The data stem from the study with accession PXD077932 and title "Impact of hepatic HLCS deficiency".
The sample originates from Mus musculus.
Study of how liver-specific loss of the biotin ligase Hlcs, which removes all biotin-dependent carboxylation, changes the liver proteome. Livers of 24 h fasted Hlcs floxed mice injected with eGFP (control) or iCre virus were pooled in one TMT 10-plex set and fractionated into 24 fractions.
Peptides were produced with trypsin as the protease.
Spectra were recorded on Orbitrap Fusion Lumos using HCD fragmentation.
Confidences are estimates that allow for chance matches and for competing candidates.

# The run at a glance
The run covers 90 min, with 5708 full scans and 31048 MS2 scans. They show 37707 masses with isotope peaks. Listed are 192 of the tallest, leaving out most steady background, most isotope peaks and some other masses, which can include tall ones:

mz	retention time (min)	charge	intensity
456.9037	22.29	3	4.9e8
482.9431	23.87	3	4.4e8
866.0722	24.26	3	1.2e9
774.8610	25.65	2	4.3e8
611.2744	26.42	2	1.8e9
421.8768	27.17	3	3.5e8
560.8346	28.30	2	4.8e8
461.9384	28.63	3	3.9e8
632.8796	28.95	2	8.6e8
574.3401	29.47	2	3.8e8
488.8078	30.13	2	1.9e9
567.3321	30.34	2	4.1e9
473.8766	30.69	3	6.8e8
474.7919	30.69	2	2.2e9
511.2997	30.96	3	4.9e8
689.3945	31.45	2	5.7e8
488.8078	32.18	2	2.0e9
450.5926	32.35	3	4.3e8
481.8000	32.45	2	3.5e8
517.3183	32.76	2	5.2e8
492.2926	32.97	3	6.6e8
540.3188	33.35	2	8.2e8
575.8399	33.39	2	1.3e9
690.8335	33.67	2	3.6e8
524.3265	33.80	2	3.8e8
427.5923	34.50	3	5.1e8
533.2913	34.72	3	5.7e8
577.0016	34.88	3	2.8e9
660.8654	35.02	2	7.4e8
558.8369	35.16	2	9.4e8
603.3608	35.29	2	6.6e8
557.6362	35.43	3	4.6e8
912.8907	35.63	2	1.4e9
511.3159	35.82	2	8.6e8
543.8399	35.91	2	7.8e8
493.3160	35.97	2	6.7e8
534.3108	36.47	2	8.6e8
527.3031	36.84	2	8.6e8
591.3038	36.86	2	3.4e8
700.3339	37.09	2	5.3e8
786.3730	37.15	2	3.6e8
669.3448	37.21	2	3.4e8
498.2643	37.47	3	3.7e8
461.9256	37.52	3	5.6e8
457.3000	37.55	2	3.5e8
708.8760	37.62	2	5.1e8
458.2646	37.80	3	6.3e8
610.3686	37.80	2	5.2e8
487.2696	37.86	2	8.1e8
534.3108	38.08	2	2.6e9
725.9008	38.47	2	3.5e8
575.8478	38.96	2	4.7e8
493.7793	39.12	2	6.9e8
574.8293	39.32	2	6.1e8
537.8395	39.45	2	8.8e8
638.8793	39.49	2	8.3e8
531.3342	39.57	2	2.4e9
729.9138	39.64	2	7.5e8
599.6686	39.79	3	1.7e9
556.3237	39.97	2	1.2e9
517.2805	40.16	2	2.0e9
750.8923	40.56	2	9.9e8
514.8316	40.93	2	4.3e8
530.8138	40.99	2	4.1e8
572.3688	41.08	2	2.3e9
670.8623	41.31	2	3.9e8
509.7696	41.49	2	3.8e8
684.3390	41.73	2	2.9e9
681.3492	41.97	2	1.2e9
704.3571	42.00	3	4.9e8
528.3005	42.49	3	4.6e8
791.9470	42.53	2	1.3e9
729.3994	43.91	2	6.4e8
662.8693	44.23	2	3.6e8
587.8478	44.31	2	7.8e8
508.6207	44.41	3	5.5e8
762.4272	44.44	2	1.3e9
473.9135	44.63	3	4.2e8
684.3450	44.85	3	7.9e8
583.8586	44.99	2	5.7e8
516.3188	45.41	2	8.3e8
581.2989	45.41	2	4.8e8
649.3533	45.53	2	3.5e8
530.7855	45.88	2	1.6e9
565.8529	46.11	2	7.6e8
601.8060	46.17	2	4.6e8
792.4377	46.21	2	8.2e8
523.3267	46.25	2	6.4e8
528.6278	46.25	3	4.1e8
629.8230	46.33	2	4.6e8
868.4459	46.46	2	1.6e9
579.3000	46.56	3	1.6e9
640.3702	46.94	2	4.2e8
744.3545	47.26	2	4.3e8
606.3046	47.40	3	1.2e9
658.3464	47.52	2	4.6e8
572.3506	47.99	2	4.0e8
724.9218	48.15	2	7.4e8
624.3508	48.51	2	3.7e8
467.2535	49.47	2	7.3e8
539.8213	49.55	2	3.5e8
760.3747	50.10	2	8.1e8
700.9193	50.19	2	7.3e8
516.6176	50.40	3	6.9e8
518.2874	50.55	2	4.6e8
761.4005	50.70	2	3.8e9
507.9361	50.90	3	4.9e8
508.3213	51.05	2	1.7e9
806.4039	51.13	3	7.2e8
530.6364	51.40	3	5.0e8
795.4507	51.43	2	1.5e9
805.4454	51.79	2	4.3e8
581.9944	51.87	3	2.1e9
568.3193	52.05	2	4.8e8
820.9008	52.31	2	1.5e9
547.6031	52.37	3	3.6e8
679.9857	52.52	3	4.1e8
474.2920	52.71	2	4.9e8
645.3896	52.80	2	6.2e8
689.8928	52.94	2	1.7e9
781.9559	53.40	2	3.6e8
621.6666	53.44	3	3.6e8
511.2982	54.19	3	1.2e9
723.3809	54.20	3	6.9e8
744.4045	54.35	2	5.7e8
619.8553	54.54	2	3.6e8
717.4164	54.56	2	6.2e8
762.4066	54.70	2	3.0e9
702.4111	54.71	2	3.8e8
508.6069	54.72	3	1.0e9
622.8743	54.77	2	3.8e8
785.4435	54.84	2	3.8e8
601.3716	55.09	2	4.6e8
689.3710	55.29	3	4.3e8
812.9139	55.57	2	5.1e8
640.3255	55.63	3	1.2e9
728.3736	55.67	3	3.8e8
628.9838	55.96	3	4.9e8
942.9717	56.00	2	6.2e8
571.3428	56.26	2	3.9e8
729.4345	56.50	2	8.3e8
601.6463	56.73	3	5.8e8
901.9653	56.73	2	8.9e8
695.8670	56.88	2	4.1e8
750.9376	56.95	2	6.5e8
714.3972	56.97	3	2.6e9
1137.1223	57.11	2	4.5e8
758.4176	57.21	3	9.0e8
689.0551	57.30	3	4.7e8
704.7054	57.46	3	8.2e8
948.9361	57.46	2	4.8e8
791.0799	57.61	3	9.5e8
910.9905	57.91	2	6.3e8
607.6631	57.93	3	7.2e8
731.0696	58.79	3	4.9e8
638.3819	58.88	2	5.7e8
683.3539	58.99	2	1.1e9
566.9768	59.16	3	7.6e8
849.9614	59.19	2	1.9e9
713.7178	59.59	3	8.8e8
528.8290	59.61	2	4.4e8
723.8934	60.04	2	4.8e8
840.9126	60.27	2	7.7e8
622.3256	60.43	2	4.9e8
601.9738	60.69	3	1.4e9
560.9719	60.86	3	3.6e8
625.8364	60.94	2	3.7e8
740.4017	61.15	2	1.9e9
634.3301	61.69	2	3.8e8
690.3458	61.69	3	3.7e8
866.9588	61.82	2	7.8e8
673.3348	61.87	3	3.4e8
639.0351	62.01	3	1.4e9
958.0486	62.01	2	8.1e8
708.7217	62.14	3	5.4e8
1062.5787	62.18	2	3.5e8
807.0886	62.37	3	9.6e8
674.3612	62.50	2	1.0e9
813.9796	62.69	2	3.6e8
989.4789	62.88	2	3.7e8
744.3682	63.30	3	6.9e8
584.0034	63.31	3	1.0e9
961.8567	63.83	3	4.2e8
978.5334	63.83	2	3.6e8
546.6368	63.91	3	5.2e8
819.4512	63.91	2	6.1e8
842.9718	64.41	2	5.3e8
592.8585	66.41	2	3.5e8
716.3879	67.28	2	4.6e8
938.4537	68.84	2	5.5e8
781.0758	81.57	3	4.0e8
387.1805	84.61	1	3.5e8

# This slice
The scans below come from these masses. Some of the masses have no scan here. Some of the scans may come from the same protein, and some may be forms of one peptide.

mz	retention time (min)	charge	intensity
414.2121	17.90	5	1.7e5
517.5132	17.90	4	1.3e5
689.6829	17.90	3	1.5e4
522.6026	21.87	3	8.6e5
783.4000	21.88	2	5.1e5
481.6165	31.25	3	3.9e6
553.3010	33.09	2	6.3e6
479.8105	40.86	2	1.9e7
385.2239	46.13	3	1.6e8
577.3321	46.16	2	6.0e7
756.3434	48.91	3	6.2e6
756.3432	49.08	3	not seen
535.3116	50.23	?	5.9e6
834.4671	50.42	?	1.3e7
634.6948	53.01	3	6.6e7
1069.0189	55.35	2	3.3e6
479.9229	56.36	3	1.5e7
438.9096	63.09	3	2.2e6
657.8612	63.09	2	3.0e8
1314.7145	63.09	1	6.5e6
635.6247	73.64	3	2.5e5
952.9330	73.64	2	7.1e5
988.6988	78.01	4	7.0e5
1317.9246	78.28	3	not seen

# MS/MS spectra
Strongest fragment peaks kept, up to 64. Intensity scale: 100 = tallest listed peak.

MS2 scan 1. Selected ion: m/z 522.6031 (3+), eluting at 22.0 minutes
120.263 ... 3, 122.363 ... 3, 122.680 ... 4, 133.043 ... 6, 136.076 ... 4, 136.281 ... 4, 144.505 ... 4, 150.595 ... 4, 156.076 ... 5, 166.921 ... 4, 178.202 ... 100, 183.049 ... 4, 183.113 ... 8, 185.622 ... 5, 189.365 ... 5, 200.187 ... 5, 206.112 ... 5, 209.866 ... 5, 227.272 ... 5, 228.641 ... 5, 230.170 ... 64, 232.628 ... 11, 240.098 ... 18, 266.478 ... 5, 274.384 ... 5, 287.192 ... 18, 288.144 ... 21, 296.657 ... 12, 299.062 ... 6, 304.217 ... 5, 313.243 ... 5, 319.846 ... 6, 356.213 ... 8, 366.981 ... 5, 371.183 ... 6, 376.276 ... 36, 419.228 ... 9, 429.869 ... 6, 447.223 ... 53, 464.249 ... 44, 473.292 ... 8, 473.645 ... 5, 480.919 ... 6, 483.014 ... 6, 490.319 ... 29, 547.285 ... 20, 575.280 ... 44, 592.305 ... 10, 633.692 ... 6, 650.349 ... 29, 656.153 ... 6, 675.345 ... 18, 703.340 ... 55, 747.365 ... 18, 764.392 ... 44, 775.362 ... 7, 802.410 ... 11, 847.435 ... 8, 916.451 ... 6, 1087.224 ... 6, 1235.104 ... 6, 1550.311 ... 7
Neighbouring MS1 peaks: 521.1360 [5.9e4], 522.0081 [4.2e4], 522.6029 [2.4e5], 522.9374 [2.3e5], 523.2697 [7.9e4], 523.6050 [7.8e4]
Candidate: [TMT6plex]-GC[Carbamidomethyl]QQVNC[Carbamidomethyl]NK[TMT6plex] - secure
Marked peaks: 133.043 imm. C(cam) | 230.170 cleaved tag | 287.192 b1 | 376.276 y1 | 419.228 a2 | 447.223 b2 | 473.292 y2-17 | 490.319 y2 | 547.285 a3 | 575.280 b3 | 650.349 y3 | 675.345 a4 | 703.340 b4 | 747.365 y4-17 | 764.392 y4 | 802.410 b5 | 916.451 b6

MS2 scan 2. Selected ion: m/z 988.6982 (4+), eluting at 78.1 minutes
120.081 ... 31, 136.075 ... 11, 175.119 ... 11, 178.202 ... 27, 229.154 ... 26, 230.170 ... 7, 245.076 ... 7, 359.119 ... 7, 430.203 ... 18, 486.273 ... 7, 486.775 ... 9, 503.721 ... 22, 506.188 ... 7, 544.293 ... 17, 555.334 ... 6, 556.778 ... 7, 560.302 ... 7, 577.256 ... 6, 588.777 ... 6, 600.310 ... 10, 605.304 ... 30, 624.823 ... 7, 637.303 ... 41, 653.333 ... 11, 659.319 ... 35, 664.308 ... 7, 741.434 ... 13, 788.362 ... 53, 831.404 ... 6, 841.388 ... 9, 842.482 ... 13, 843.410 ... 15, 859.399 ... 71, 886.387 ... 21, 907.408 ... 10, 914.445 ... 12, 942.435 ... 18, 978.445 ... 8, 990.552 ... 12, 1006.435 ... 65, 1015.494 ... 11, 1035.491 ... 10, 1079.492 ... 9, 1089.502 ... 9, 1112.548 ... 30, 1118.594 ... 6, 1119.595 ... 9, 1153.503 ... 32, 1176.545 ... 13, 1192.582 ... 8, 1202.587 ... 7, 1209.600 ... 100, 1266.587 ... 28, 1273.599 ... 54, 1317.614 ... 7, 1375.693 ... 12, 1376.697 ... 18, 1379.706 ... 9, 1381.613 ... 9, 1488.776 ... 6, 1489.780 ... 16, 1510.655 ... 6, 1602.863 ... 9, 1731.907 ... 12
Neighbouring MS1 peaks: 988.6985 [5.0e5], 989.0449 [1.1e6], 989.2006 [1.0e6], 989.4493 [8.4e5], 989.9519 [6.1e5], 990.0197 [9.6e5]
Candidate: [TMT6plex]-AAGDDEAM[Oxidation]FIDENFC[Carbamidomethyl]TALEYGLPPTAGWGM[Oxidation]GIDR - probable
Marked peaks: 120.081 imm. F | 136.075 imm. Y | 175.119 y1 | 230.170 cleaved tag | 245.076 int(DE) | 359.119 int(DEN) | 506.188 int(DENF) | 544.293 b4 | 556.778 y11-64^2+ | 588.777 y11^2+ | 600.310 y6-64 | 605.304 y12-64^2+ | 637.303 y12^2+ | 659.319 b5 | 664.308 y6 | 788.362 b6 | 831.404 a7 | 841.388 b7-18 | 843.410 y8-64 | 859.399 b7 | 907.408 y8 | 914.445 y9-64 | 942.435 b8-64 | 978.445 y9 | 1006.435 b8 | 1015.494 y10-64 | 1079.492 y10 | 1089.502 b9-64 | 1112.548 y11-64 | 1153.503 b9 | 1176.545 y11 | 1202.587 b10-64 | 1209.600 y12-64 | 1266.587 b10 | 1273.599 y12 | 1317.614 b11-64 | 1379.706 y14-64 | 1381.613 b11 | 1510.655 b12

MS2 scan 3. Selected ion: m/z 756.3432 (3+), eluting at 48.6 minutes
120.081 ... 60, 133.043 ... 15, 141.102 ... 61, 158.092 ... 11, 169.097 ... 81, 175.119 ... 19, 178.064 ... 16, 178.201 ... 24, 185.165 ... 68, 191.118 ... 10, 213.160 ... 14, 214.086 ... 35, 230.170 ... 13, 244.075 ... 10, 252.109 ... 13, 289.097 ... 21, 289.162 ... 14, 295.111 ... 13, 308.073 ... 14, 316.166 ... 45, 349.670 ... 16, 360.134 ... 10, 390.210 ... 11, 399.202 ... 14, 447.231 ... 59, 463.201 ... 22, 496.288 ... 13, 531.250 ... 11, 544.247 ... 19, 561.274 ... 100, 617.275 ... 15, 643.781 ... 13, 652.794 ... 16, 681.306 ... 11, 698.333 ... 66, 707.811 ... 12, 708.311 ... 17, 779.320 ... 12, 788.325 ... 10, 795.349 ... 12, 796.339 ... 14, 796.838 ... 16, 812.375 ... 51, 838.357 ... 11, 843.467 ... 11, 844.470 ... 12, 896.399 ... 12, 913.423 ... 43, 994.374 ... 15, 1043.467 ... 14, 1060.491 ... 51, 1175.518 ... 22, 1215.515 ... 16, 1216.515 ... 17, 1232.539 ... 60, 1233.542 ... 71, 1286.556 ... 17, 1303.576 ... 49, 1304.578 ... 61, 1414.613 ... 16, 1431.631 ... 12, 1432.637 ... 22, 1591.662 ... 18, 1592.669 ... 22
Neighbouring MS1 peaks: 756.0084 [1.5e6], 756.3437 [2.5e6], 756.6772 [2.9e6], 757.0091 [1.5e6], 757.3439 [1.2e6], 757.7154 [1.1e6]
Candidate: [TMT6plex]-PAFMC[Carbamidomethyl]QAGDFTNHNGTGGR - probable
Marked peaks: 120.081 imm. F | 133.043 imm. C(cam) | 158.092 y1-17 | 175.119 y1 | 230.170 cleaved tag | 252.109 int(NH) | 289.097 int(C[Carbamidomethyl]Q) | 289.162 y3 | 349.670 y7^2+ | 360.134 int(C[Carbamidomethyl]QA) | 390.210 y4 | 447.231 y5 | 544.247 y6-17 | 561.274 y6 | 643.781 y13-17^2+ | 681.306 y7-17 | 698.333 y7 | 707.811 y14-17^2+ | 708.311 y14-17^2+ isotope | 795.349 y8-17 | 796.339 y15^2+ | 796.838 y15^2+ isotope | 812.375 y8 | 896.399 y9-17 | 913.423 y9 | 1043.467 y10-17 | 1060.491 y10 | 1175.518 y11 | 1215.515 y12-17 | 1216.515 y12-17 isotope | 1232.539 y12 | 1233.542 y12 isotope | 1286.556 y13-17 | 1303.576 y13 | 1304.578 y13 isotope | 1414.613 y14-17 | 1431.631 y14 | 1591.662 y15 | 1592.669 y15 isotope

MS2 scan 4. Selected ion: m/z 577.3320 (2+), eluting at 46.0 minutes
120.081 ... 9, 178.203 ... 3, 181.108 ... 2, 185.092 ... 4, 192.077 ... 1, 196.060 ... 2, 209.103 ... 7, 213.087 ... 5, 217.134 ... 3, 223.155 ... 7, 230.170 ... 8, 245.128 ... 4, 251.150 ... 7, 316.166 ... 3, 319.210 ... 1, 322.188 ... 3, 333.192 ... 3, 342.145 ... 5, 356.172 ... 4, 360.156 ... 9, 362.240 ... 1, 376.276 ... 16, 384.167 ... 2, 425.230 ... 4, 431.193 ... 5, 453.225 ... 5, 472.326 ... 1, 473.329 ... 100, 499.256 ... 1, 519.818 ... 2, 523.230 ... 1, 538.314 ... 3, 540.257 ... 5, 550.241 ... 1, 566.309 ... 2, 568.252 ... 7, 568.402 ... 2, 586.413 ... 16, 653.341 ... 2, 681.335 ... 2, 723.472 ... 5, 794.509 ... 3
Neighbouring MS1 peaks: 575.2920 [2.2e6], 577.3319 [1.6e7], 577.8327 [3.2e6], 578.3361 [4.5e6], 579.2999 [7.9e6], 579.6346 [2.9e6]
Candidate: DPFAHLPK[TMT6plex] - secure
Marked peaks: 120.081 imm. F | 181.108 int(AH-28) | 185.092 a2 | 209.103 int(AH) | 213.087 b2 | 217.134 int(PF-28) | 223.155 int(HL-28) | 230.170 cleaved tag | 245.128 int(PF) | 251.150 int(HL) | 316.166 int(PFA) | 322.188 int(AHL) | 342.145 b3-18 | 356.172 int(FAH) | 360.156 b3 | 362.240 y4^2+ | 376.276 y1 | 431.193 b4 | 453.225 int(PFAH) | 473.329 y2 | 519.818 y7^2+ | 540.257 a5 | 550.241 b5-18 | 566.309 int(PFAHL) | 568.252 b5 | 568.402 y3-18 | 586.413 y3 | 653.341 a6 | 681.335 b6 | 723.472 y4 | 794.509 y5

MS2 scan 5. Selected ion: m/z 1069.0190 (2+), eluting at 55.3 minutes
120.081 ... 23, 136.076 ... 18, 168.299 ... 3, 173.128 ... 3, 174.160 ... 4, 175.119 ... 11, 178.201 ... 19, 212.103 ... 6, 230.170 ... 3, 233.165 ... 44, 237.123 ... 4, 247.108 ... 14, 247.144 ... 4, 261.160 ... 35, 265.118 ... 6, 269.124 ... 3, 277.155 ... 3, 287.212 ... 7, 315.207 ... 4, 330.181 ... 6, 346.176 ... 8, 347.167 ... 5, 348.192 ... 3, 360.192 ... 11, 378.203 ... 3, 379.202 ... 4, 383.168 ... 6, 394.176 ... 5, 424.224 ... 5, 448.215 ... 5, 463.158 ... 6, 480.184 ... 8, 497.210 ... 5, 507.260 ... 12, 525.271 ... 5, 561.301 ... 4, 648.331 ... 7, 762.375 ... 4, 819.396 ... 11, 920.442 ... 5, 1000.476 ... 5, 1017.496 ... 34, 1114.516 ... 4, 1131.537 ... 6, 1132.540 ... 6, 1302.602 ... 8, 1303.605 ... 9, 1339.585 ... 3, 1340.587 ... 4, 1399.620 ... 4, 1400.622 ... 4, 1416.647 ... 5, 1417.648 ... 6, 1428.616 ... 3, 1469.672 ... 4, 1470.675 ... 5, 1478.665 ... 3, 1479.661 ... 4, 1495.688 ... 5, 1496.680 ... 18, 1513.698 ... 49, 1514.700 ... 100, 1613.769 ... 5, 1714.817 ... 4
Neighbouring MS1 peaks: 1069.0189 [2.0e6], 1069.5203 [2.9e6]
Candidate: FLYTVPNGNNPTGNSLTGDR - secure
Marked peaks: 120.081 imm. F | 136.076 imm. Y | 175.119 y1 | 212.103 int(PN) | 233.165 a2 | 237.123 int(YT-28) | 247.108 int(YT-18) | 261.160 b2 | 265.118 int(YT) | 269.124 int(PNG) | 277.155 int(LY) | 347.167 y3 | 360.192 int(LYT-18) | 378.203 int(LYT) | 383.168 int(PNGN) | 424.224 b3 | 448.215 y4 | 497.210 int(PNGNN) | 507.260 b4-18 | 525.271 b4 | 561.301 y5 | 648.331 y6 | 762.375 y7 | 819.396 y8 | 920.442 y9 | 1000.476 y10-17 | 1017.496 y10 | 1114.516 y11-17 | 1131.537 y11 | 1132.540 y11 isotope | 1302.602 y13 | 1303.605 y13 isotope | 1399.620 y14-17 | 1400.622 y14-17 isotope | 1416.647 y14 | 1417.648 y14 isotope | 1495.688 y15-18 | 1496.680 y15-17 | 1513.698 y15

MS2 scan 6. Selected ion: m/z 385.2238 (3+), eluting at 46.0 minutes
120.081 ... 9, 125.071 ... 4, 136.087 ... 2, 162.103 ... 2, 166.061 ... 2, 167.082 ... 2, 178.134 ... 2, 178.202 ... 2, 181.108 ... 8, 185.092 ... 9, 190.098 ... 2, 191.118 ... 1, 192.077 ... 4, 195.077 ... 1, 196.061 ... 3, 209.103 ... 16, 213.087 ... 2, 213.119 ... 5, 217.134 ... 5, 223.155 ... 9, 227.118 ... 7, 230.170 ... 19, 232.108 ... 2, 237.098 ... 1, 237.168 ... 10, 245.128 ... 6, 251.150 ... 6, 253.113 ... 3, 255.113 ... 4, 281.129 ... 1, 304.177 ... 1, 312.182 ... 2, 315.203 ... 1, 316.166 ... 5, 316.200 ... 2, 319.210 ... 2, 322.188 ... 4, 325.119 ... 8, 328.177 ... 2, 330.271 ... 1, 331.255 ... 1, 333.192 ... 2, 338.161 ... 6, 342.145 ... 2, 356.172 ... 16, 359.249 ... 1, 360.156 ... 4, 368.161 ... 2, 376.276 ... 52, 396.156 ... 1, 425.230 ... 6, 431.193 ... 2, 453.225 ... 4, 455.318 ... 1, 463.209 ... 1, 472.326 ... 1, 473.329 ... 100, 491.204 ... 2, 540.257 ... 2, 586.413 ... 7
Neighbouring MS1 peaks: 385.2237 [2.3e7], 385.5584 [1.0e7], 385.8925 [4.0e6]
Same neutral mass as scan 4, at another charge and at about the same time. The peaks in common include scan 4's b2, b3, b4, y1, y2 and y3.
Candidate: DPFAHLPK[TMT6plex] - secure
Marked peaks: 120.081 imm. F | 181.108 int(AH-28) | 185.092 a2 | 195.077 b2-18 | 209.103 int(AH) | 213.087 b2 | 217.134 int(PF-28) | 223.155 int(HL-28) | 230.170 cleaved tag | 237.168 y2^2+ | 245.128 int(PF) | 251.150 int(HL) | 316.166 int(PFA) | 322.188 int(AHL) | 342.145 b3-18 | 356.172 int(FAH) | 359.249 y1-17 | 360.156 b3 | 376.276 y1 | 431.193 b4 | 453.225 int(PFAH) | 455.318 y2-18 | 473.329 y2 | 586.413 y3

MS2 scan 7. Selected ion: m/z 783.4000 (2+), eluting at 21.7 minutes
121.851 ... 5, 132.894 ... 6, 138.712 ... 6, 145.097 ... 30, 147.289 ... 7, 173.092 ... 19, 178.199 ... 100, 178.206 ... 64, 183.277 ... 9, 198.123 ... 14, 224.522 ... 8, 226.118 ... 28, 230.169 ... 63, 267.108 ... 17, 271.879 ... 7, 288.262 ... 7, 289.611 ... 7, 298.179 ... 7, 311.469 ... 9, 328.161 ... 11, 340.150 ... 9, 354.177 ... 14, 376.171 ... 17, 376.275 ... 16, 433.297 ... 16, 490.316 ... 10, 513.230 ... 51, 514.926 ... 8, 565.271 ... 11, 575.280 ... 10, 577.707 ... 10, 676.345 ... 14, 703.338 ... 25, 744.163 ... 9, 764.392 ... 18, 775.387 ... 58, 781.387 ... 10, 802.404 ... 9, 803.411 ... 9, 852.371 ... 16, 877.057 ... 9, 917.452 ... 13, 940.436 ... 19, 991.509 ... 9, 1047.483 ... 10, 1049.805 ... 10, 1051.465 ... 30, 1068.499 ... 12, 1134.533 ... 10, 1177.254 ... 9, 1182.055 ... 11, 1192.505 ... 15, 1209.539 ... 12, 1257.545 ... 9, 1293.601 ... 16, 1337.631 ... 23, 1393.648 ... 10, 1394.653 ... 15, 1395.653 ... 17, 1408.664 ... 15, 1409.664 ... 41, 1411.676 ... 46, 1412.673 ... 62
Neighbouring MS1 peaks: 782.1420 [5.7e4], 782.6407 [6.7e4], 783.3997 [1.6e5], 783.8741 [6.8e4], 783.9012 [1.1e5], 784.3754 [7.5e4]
The same neutral mass as scan 1, in a different charge state and at about the same time. Recurring here: scan 1's b3, b4, b5, y1, y2 and y4.
Candidate: [TMT6plex]-GC[Carbamidomethyl]QQVNC[Carbamidomethyl]NK[TMT6plex] - probable
Marked peaks: 230.169 cleaved tag | 376.275 y1 | 490.316 y2 | 575.280 b3 | 703.338 b4 | 764.392 y4 | 802.404 b5 | 803.411 b5 isotope | 991.509 y6

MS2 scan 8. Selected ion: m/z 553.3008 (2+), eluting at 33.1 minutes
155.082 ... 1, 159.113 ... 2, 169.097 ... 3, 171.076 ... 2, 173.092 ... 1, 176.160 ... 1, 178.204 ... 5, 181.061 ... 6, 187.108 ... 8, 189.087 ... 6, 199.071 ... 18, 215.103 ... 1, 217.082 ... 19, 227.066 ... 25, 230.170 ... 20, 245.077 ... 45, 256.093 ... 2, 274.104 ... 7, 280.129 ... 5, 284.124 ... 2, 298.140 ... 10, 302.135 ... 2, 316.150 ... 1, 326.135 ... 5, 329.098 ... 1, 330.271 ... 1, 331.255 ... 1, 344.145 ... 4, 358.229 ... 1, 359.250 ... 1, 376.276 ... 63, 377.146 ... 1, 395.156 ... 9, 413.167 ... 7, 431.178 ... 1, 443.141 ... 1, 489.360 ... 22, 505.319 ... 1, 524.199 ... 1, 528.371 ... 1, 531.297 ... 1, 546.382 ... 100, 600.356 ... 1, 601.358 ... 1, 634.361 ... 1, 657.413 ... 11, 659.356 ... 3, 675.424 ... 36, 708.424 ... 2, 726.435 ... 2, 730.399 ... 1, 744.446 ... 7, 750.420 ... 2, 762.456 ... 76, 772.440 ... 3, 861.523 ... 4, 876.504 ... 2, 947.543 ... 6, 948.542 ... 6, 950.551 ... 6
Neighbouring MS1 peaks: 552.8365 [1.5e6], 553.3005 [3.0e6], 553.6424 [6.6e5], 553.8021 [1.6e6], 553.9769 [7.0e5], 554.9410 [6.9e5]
Candidate: EDVSEGLK[TMT6plex] - secure
Marked peaks: 159.113 int(VS-28) | 169.097 int(VS-18) | 187.108 int(VS) | 215.103 int(DV) | 217.082 a2 | 227.066 b2-18 | 230.170 cleaved tag | 245.077 b2 | 256.093 int(SEG-18) | 274.104 int(SEG) | 284.124 int(DVS-18) | 302.135 int(DVS) | 316.150 a3 | 326.135 b3-18 | 344.145 b3 | 359.250 y1-17 | 376.276 y1 | 413.167 b4-18 | 431.178 b4 | 489.360 y2 | 528.371 y3-18 | 546.382 y3 | 657.413 y4-18 | 675.424 y4 | 744.446 y5-18 | 762.456 y5 | 861.523 y6

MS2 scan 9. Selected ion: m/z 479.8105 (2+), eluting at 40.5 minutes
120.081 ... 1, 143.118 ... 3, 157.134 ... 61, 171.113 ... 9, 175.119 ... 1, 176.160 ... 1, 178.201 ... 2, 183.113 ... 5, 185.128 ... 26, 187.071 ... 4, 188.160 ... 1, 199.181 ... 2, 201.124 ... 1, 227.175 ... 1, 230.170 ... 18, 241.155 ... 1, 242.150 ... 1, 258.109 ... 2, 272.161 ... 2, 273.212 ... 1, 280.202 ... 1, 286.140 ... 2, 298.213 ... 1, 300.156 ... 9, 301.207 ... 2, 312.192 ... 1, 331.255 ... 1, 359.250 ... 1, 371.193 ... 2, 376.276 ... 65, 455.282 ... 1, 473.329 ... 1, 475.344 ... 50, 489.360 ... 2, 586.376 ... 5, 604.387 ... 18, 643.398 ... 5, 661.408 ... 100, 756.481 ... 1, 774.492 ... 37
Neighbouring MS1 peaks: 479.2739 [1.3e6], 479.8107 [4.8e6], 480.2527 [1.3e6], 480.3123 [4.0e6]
Candidate: AILGEVK[TMT6plex] - secure
Marked peaks: 143.118 int(LG-28) | 157.134 a2 | 171.113 int(LG) | 185.128 b2 | 187.071 int(GE) | 199.181 int(IL-28) | 227.175 int(IL) | 230.170 cleaved tag | 280.202 b3-18 | 286.140 int(GEV) | 298.213 b3 | 300.156 int(LGE) | 359.250 y1-17 | 376.276 y1 | 475.344 y2 | 586.376 y3-18 | 604.387 y3 | 643.398 y4-18 | 661.408 y4 | 756.481 y5-18 | 774.492 y5

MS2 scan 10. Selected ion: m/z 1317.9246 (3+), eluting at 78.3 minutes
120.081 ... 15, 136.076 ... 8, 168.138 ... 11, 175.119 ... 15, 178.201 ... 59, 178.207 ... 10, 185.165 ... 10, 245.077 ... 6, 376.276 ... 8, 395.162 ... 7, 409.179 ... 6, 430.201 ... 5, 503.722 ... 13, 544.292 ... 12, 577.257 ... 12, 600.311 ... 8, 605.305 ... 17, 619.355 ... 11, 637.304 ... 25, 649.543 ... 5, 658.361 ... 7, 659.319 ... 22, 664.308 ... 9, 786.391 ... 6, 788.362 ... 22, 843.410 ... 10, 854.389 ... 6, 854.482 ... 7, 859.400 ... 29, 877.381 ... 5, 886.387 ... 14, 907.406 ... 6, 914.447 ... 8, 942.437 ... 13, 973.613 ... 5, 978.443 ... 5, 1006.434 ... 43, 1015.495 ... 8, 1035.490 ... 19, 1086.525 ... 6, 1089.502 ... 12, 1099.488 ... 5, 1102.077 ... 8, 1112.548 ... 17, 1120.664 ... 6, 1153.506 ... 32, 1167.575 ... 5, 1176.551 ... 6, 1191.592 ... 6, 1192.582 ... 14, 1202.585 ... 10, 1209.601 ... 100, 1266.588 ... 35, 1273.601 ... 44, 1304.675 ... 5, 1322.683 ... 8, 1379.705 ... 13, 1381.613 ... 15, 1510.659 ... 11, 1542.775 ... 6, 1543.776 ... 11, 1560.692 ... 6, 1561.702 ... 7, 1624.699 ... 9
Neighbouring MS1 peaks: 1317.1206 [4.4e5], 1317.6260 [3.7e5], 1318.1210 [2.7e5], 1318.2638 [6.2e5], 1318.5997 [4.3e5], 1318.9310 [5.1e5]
Same neutral mass as scan 2, in a different charge state and at about the same time. Recurring here: scan 2's b12, y1, y6, y8, y9, y11, y12 and y12^2+.
Candidate: [TMT6plex]-AAGDDEAM[Oxidation]FIDENFC[Carbamidomethyl]TALEYGLPPTAGWGM[Oxidation]GIDR - probable
Marked peaks: 120.081 imm. F | 136.076 imm. Y | 175.119 y1 | 245.077 int(DE) | 544.292 b4 | 600.311 y6-64 | 605.305 y12-64^2+ | 637.304 y12^2+ | 659.319 b5 | 664.308 y6 | 786.391 y7-64 | 788.362 b6 | 843.410 y8-64 | 859.400 b7 | 907.406 y8 | 914.447 y9-64 | 942.437 b8-64 | 978.443 y9 | 1006.434 b8 | 1015.495 y10-64 | 1089.502 b9-64 | 1112.548 y11-64 | 1153.506 b9 | 1176.551 y11 | 1202.585 b10-64 | 1209.601 y12-64 | 1266.588 b10 | 1273.601 y12 | 1322.683 y13-64 | 1379.705 y14-64 | 1381.613 b11 | 1510.659 b12 | 1542.775 y15-64 | 1560.692 b13-64 | 1561.702 b13-64 isotope | 1624.699 b13

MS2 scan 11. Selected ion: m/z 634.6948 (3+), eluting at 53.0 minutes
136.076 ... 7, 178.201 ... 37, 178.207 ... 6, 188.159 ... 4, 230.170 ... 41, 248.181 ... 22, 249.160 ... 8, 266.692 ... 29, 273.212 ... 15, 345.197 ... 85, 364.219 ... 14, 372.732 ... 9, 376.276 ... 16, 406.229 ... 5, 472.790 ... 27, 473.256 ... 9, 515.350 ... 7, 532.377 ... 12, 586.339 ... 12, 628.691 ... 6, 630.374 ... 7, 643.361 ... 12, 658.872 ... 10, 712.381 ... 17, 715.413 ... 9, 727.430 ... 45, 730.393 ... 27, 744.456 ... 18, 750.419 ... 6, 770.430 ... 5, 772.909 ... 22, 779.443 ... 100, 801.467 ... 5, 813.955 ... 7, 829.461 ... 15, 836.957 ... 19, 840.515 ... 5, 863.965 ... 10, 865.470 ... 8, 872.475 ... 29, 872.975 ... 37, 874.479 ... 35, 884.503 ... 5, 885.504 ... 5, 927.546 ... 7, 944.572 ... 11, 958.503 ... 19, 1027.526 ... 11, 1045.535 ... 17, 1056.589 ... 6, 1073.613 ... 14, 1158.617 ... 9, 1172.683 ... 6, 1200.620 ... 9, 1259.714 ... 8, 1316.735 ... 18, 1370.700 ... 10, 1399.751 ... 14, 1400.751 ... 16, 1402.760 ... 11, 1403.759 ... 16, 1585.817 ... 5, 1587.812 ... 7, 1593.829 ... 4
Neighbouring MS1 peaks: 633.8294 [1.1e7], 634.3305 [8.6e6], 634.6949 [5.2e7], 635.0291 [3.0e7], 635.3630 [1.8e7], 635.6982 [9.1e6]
Candidate: [TMT6plex]-N[Deamidated]GALGSVESLPDRK[TMT6plex] - secure
Marked peaks: 230.170 cleaved tag | 266.692 y2^2+ | 345.197 b1 | 364.219 y4-17^2+ | 372.732 y4^2+ | 376.276 y1 | 472.790 y6^2+ | 473.256 b3 | 515.350 y2-17 | 532.377 y2 | 586.339 b4 | 628.691 precursor-18^3+ | 630.374 y3-17 | 643.361 b5 | 658.872 y10^2+ | 712.381 b6-18 | 715.413 y11^2+ | 727.430 y4-17 | 730.393 b6 | 744.456 y4 | 779.443 y13^2+ | 801.467 a7 | 829.461 b7 | 840.515 y5-17 | 927.546 y6-17 | 944.572 y6 | 958.503 b8 | 1027.526 b9-18 | 1045.535 b9 | 1056.589 y7-17 | 1073.613 y7 | 1158.617 b10 | 1172.683 y8 | 1259.714 y9 | 1316.735 y10 | 1370.700 b12

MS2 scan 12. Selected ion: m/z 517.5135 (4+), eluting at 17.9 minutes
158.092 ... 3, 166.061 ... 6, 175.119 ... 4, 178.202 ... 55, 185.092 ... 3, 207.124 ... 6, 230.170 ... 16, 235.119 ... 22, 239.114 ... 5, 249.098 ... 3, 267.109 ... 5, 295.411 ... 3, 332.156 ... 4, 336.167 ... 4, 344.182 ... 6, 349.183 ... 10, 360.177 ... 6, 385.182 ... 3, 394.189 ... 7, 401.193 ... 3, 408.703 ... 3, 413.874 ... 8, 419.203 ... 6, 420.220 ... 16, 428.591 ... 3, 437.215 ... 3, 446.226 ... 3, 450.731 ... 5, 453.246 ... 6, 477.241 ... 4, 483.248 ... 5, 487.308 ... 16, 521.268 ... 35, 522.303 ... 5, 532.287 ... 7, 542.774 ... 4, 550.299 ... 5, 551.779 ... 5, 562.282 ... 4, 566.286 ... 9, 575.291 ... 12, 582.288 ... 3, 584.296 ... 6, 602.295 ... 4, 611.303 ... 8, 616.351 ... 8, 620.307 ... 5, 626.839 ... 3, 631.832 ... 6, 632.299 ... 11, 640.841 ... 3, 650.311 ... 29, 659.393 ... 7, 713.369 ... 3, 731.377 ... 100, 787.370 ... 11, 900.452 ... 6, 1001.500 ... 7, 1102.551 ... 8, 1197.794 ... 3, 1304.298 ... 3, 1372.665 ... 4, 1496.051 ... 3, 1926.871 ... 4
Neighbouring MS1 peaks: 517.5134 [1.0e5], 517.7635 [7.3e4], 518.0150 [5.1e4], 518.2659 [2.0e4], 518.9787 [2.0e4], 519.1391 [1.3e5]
Candidate: K[TMT6plex]EEDPHTTLHETASSR - probable / [TMT6plex]-KEEDPHTTLHETASSR - outside chance
The doubt is over which residue is modified.
Marked peaks (top candidate): 158.092 y1-17 | 175.119 y1 | 207.124 int(PH-28) | 230.170 cleaved tag | 235.119 int(PH) | 239.114 int(HT) | 249.098 int(HE-18) | 267.109 int(HE) | 332.156 y3-17 | 336.167 int(PHT) | 349.183 y3 | 385.182 y7-18^2+ | 394.189 y7^2+ | 413.874 y11^3+ | 420.220 y4 | 437.215 int(PHTT) | 446.226 y12^3+ | 450.731 y8^2+ | 453.246 int(HTTL) | 483.248 b6^2+ | 487.308 b2 | 521.268 y5 | 542.774 y10-18^2+ | 550.299 int(PHTTL) | 551.779 y10^2+ | 575.291 b8-18^2+ | 584.296 b8^2+ | 611.303 y11-18^2+ | 616.351 b3 | 620.307 y11^2+ | 631.832 b9-18^2+ | 632.299 y6-18 | 640.841 b9^2+ | 650.311 y6 | 713.369 b4-18 | 731.377 b4 | 787.370 y7 | 900.452 y8 | 1001.500 y9 | 1102.551 y10

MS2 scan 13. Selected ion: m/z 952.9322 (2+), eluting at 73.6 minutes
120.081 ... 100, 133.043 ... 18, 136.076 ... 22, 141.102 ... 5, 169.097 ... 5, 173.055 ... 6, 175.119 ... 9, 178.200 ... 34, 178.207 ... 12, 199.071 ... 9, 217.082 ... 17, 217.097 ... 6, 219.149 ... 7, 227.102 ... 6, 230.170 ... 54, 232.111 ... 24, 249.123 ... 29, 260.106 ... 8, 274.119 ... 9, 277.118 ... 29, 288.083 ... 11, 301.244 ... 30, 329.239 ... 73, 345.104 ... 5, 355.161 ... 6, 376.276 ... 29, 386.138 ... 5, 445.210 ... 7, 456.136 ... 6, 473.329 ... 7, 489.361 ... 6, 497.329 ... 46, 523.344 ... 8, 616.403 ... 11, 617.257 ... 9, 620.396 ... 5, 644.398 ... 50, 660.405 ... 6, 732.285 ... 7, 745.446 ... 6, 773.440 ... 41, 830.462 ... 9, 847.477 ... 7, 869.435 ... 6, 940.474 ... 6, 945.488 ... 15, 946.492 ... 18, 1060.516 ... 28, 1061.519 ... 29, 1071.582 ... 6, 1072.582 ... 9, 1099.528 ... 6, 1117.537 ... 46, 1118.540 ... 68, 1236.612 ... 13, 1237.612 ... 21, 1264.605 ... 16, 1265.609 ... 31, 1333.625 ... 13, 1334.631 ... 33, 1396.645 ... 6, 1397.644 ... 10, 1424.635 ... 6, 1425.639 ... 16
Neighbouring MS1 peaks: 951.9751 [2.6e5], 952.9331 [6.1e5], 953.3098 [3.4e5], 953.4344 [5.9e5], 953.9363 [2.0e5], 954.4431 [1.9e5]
Candidate: [TMT6plex]-VPAFEGDDGFC[Carbamidomethyl]VFES - secure
Marked peaks: 120.081 imm. F | 133.043 imm. C(cam) | 141.102 int(PA-28) | 169.097 int(PA) | 173.055 int(GD) | 217.082 y2-18 | 230.170 cleaved tag | 232.111 int(C[Carbamidomethyl]V-28) | 249.123 int(FE-28) | 260.106 int(C[Carbamidomethyl]V) | 277.118 int(FE) | 288.083 int(GDD) | 301.244 a1 | 329.239 b1 | 345.104 int(GDDG) | 445.210 int(PAFE) | 497.329 b3 | 616.403 a4 | 617.257 int(PAFEGD) | 644.398 b4 | 745.446 a5 | 773.440 b5 | 830.462 b6 | 945.488 b7 | 1060.516 b8 | 1061.519 b8 isotope | 1099.528 b9-18 | 1117.537 b9 | 1236.612 a10 | 1264.605 b10 | 1396.645 a11 | 1397.644 a11 isotope | 1424.635 b11

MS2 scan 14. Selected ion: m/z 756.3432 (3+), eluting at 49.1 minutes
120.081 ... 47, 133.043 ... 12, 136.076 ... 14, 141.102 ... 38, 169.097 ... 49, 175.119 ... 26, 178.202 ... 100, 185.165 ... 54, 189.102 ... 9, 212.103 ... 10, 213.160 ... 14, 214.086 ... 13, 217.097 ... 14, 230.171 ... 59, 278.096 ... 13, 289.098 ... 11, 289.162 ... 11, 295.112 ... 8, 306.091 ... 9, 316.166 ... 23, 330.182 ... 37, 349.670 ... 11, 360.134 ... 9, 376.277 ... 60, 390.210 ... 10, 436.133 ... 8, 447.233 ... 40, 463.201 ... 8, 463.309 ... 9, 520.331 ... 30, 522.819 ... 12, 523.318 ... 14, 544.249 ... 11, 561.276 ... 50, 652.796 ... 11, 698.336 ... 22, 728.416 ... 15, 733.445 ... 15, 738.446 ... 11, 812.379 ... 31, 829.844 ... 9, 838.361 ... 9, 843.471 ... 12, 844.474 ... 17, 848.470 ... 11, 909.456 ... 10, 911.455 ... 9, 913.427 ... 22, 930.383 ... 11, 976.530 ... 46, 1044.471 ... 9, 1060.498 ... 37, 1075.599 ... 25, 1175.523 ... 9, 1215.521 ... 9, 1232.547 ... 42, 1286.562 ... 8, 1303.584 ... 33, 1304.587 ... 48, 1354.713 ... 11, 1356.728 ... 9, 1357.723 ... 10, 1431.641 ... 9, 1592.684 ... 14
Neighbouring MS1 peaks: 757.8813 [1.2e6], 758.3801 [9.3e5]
Same precursor as scan 3 and at about the same time. Shared peaks include scan 3's y7^2+, y8, y9, y10, y11, y12, y13 and y14.
Candidate: [TMT6plex]-PAFMC[Carbamidomethyl]QAGDFTNHNGTGGR - probable
Marked peaks: 120.081 imm. F | 133.043 imm. C(cam) | 175.119 y1 | 230.171 cleaved tag | 289.162 y3 | 349.670 y7^2+ | 360.134 int(C[Carbamidomethyl]QA) | 390.210 y4 | 447.233 y5 | 544.249 y6-17 | 561.276 y6 | 698.336 y7 | 812.379 y8 | 913.427 y9 | 1060.498 y10 | 1175.523 y11 | 1215.521 y12-17 | 1232.547 y12 | 1286.562 y13-17 | 1303.584 y13 | 1304.587 y13 isotope | 1431.641 y14

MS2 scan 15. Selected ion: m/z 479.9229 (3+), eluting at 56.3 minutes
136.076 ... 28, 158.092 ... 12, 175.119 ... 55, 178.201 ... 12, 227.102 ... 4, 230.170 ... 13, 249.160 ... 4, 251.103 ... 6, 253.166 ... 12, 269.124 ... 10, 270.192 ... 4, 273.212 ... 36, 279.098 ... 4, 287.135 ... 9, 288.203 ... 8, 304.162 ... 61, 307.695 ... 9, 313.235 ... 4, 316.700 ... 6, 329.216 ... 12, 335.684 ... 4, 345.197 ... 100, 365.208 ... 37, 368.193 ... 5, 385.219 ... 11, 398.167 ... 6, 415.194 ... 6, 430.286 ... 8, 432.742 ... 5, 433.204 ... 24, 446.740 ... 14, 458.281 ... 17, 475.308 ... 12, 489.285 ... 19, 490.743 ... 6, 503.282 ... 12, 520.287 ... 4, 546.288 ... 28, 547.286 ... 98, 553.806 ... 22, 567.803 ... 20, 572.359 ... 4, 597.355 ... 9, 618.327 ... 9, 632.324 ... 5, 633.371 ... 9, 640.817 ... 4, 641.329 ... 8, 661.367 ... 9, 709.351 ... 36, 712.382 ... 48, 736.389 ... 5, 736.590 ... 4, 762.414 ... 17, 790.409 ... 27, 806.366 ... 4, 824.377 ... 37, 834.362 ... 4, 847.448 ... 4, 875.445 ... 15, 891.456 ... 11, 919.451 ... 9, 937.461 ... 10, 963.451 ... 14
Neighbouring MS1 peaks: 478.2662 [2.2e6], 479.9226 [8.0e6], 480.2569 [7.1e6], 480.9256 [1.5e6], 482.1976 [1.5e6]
Candidate: [TMT6plex]-DIRDYLEER - secure
Marked peaks: 136.076 imm. Y | 158.092 y1-17 | 175.119 y1 | 230.170 cleaved tag | 251.103 int(DY-28) | 270.192 int(IR) | 279.098 int(DY) | 287.135 y2-17 | 304.162 y2 | 307.695 b3^2+ | 345.197 b1 | 365.208 b4^2+ | 385.219 int(IRD) | 415.194 y3-18 | 430.286 a2 | 433.204 y3 | 446.740 b5^2+ | 458.281 b2 | 490.743 y7^2+ | 503.282 b6^2+ | 546.288 y4 | 547.286 y8^2+ | 567.803 b7^2+ | 597.355 b3-17 | 632.324 b8^2+ | 709.351 y5 | 712.382 b4-17 | 806.366 y6-18 | 824.377 y6 | 875.445 b5-17 | 963.451 y7-17

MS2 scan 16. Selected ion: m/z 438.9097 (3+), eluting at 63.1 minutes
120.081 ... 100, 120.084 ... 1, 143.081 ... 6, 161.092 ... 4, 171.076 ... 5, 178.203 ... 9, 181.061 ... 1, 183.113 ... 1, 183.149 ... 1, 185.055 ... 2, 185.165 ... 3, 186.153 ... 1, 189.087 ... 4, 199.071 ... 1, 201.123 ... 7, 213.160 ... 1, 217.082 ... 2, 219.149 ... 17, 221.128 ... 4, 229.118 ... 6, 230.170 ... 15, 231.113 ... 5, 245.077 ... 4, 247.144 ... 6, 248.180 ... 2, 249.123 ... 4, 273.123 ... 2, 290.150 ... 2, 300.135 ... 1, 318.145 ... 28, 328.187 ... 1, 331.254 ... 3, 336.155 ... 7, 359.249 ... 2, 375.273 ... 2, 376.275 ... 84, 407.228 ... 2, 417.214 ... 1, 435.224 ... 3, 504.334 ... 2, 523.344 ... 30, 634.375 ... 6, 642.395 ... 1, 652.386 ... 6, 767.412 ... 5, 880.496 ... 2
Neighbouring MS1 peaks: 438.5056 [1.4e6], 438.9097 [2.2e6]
Candidate: STFVLDEFK[TMT6plex] - secure
Marked peaks: 120.081 imm. F | 161.092 a2 | 171.076 b2-18 | 185.165 int(VL-28) | 189.087 b2 | 201.123 int(LD-28) | 213.160 int(VL) | 217.082 int(DE-28) | 219.149 int(FV-28) | 221.128 int(TF-28) | 229.118 int(LD) | 230.170 cleaved tag | 231.113 int(TF-18) | 245.077 int(DE) | 247.144 int(FV) | 249.123 int(TF) | 318.145 b3-18 | 328.187 int(VLD) | 336.155 b3 | 359.249 y1-17 | 376.275 y1 | 407.228 a4 | 417.214 b4-18 | 435.224 b4 | 523.344 y2 | 634.375 y3-18 | 652.386 y3 | 767.412 y4 | 880.496 y5

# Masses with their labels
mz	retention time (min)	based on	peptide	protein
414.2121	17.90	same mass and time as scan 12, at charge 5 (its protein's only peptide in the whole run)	K[TMT6plex]EEDPHTTLHETASSR (site uncertain)	Plpp1 (rests on one peptide)
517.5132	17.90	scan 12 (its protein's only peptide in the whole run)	K[TMT6plex]EEDPHTTLHETASSR (site uncertain)	Plpp1 (rests on one peptide)
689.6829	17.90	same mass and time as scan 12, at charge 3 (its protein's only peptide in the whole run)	K[TMT6plex]EEDPHTTLHETASSR (site uncertain)	Plpp1 (rests on one peptide)
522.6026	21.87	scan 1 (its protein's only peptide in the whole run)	[TMT6plex]-GC[Carbamidomethyl]QQVNC[Carbamidomethyl]NK[TMT6plex]	Zc3hav1 (rests on one peptide)
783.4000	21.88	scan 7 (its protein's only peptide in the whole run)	[TMT6plex]-GC[Carbamidomethyl]QQVNC[Carbamidomethyl]NK[TMT6plex]	Zc3hav1 (rests on one peptide)
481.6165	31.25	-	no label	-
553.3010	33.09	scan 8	EDVSEGLK[TMT6plex]	Dis3l2
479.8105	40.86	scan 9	AILGEVK[TMT6plex]	Eef1g
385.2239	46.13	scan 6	DPFAHLPK[TMT6plex]	Eef1g
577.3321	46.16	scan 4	DPFAHLPK[TMT6plex]	Eef1g
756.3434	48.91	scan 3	[TMT6plex]-PAFMC[Carbamidomethyl]QAGDFTNHNGTGGR	Ppif
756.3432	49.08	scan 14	[TMT6plex]-PAFMC[Carbamidomethyl]QAGDFTNHNGTGGR	Ppif
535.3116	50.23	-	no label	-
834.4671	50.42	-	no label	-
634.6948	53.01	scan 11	[TMT6plex]-N[Deamidated]GALGSVESLPDRK[TMT6plex]	Scly
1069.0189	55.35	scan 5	FLYTVPNGNNPTGNSLTGDR	Aadat
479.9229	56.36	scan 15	[TMT6plex]-DIRDYLEER	Scly
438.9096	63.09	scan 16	STFVLDEFK[TMT6plex]	Eef1g
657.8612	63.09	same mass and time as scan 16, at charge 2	STFVLDEFK[TMT6plex]	Eef1g
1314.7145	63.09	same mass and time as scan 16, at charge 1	STFVLDEFK[TMT6plex]	Eef1g
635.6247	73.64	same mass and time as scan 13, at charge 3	[TMT6plex]-VPAFEGDDGFC[Carbamidomethyl]VFES	Eef1g
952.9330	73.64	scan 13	[TMT6plex]-VPAFEGDDGFC[Carbamidomethyl]VFES	Eef1g
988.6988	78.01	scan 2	[TMT6plex]-AAGDDEAM[Oxidation]FIDENFC[Carbamidomethyl]TALEYGLPPTAGWGM[Oxidation]GIDR	Kars1
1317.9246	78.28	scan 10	[TMT6plex]-AAGDDEAM[Oxidation]FIDENFC[Carbamidomethyl]TALEYGLPPTAGWGM[Oxidation]GIDR	Kars1

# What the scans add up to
- Scans 4, 6, 9, 13 and 16: 4 peptides of Elongation factor 1-gamma (Eef1g, Q9D8N0). These scans cover residues 58-72, 202-208 and 278-294 of its 437 residues.
- Scans 11 and 15: 2 peptides of Selenocysteine lyase (Scly, Q9JLI6). These scans cover residues 6-19 and 313-321 of its 432 residues.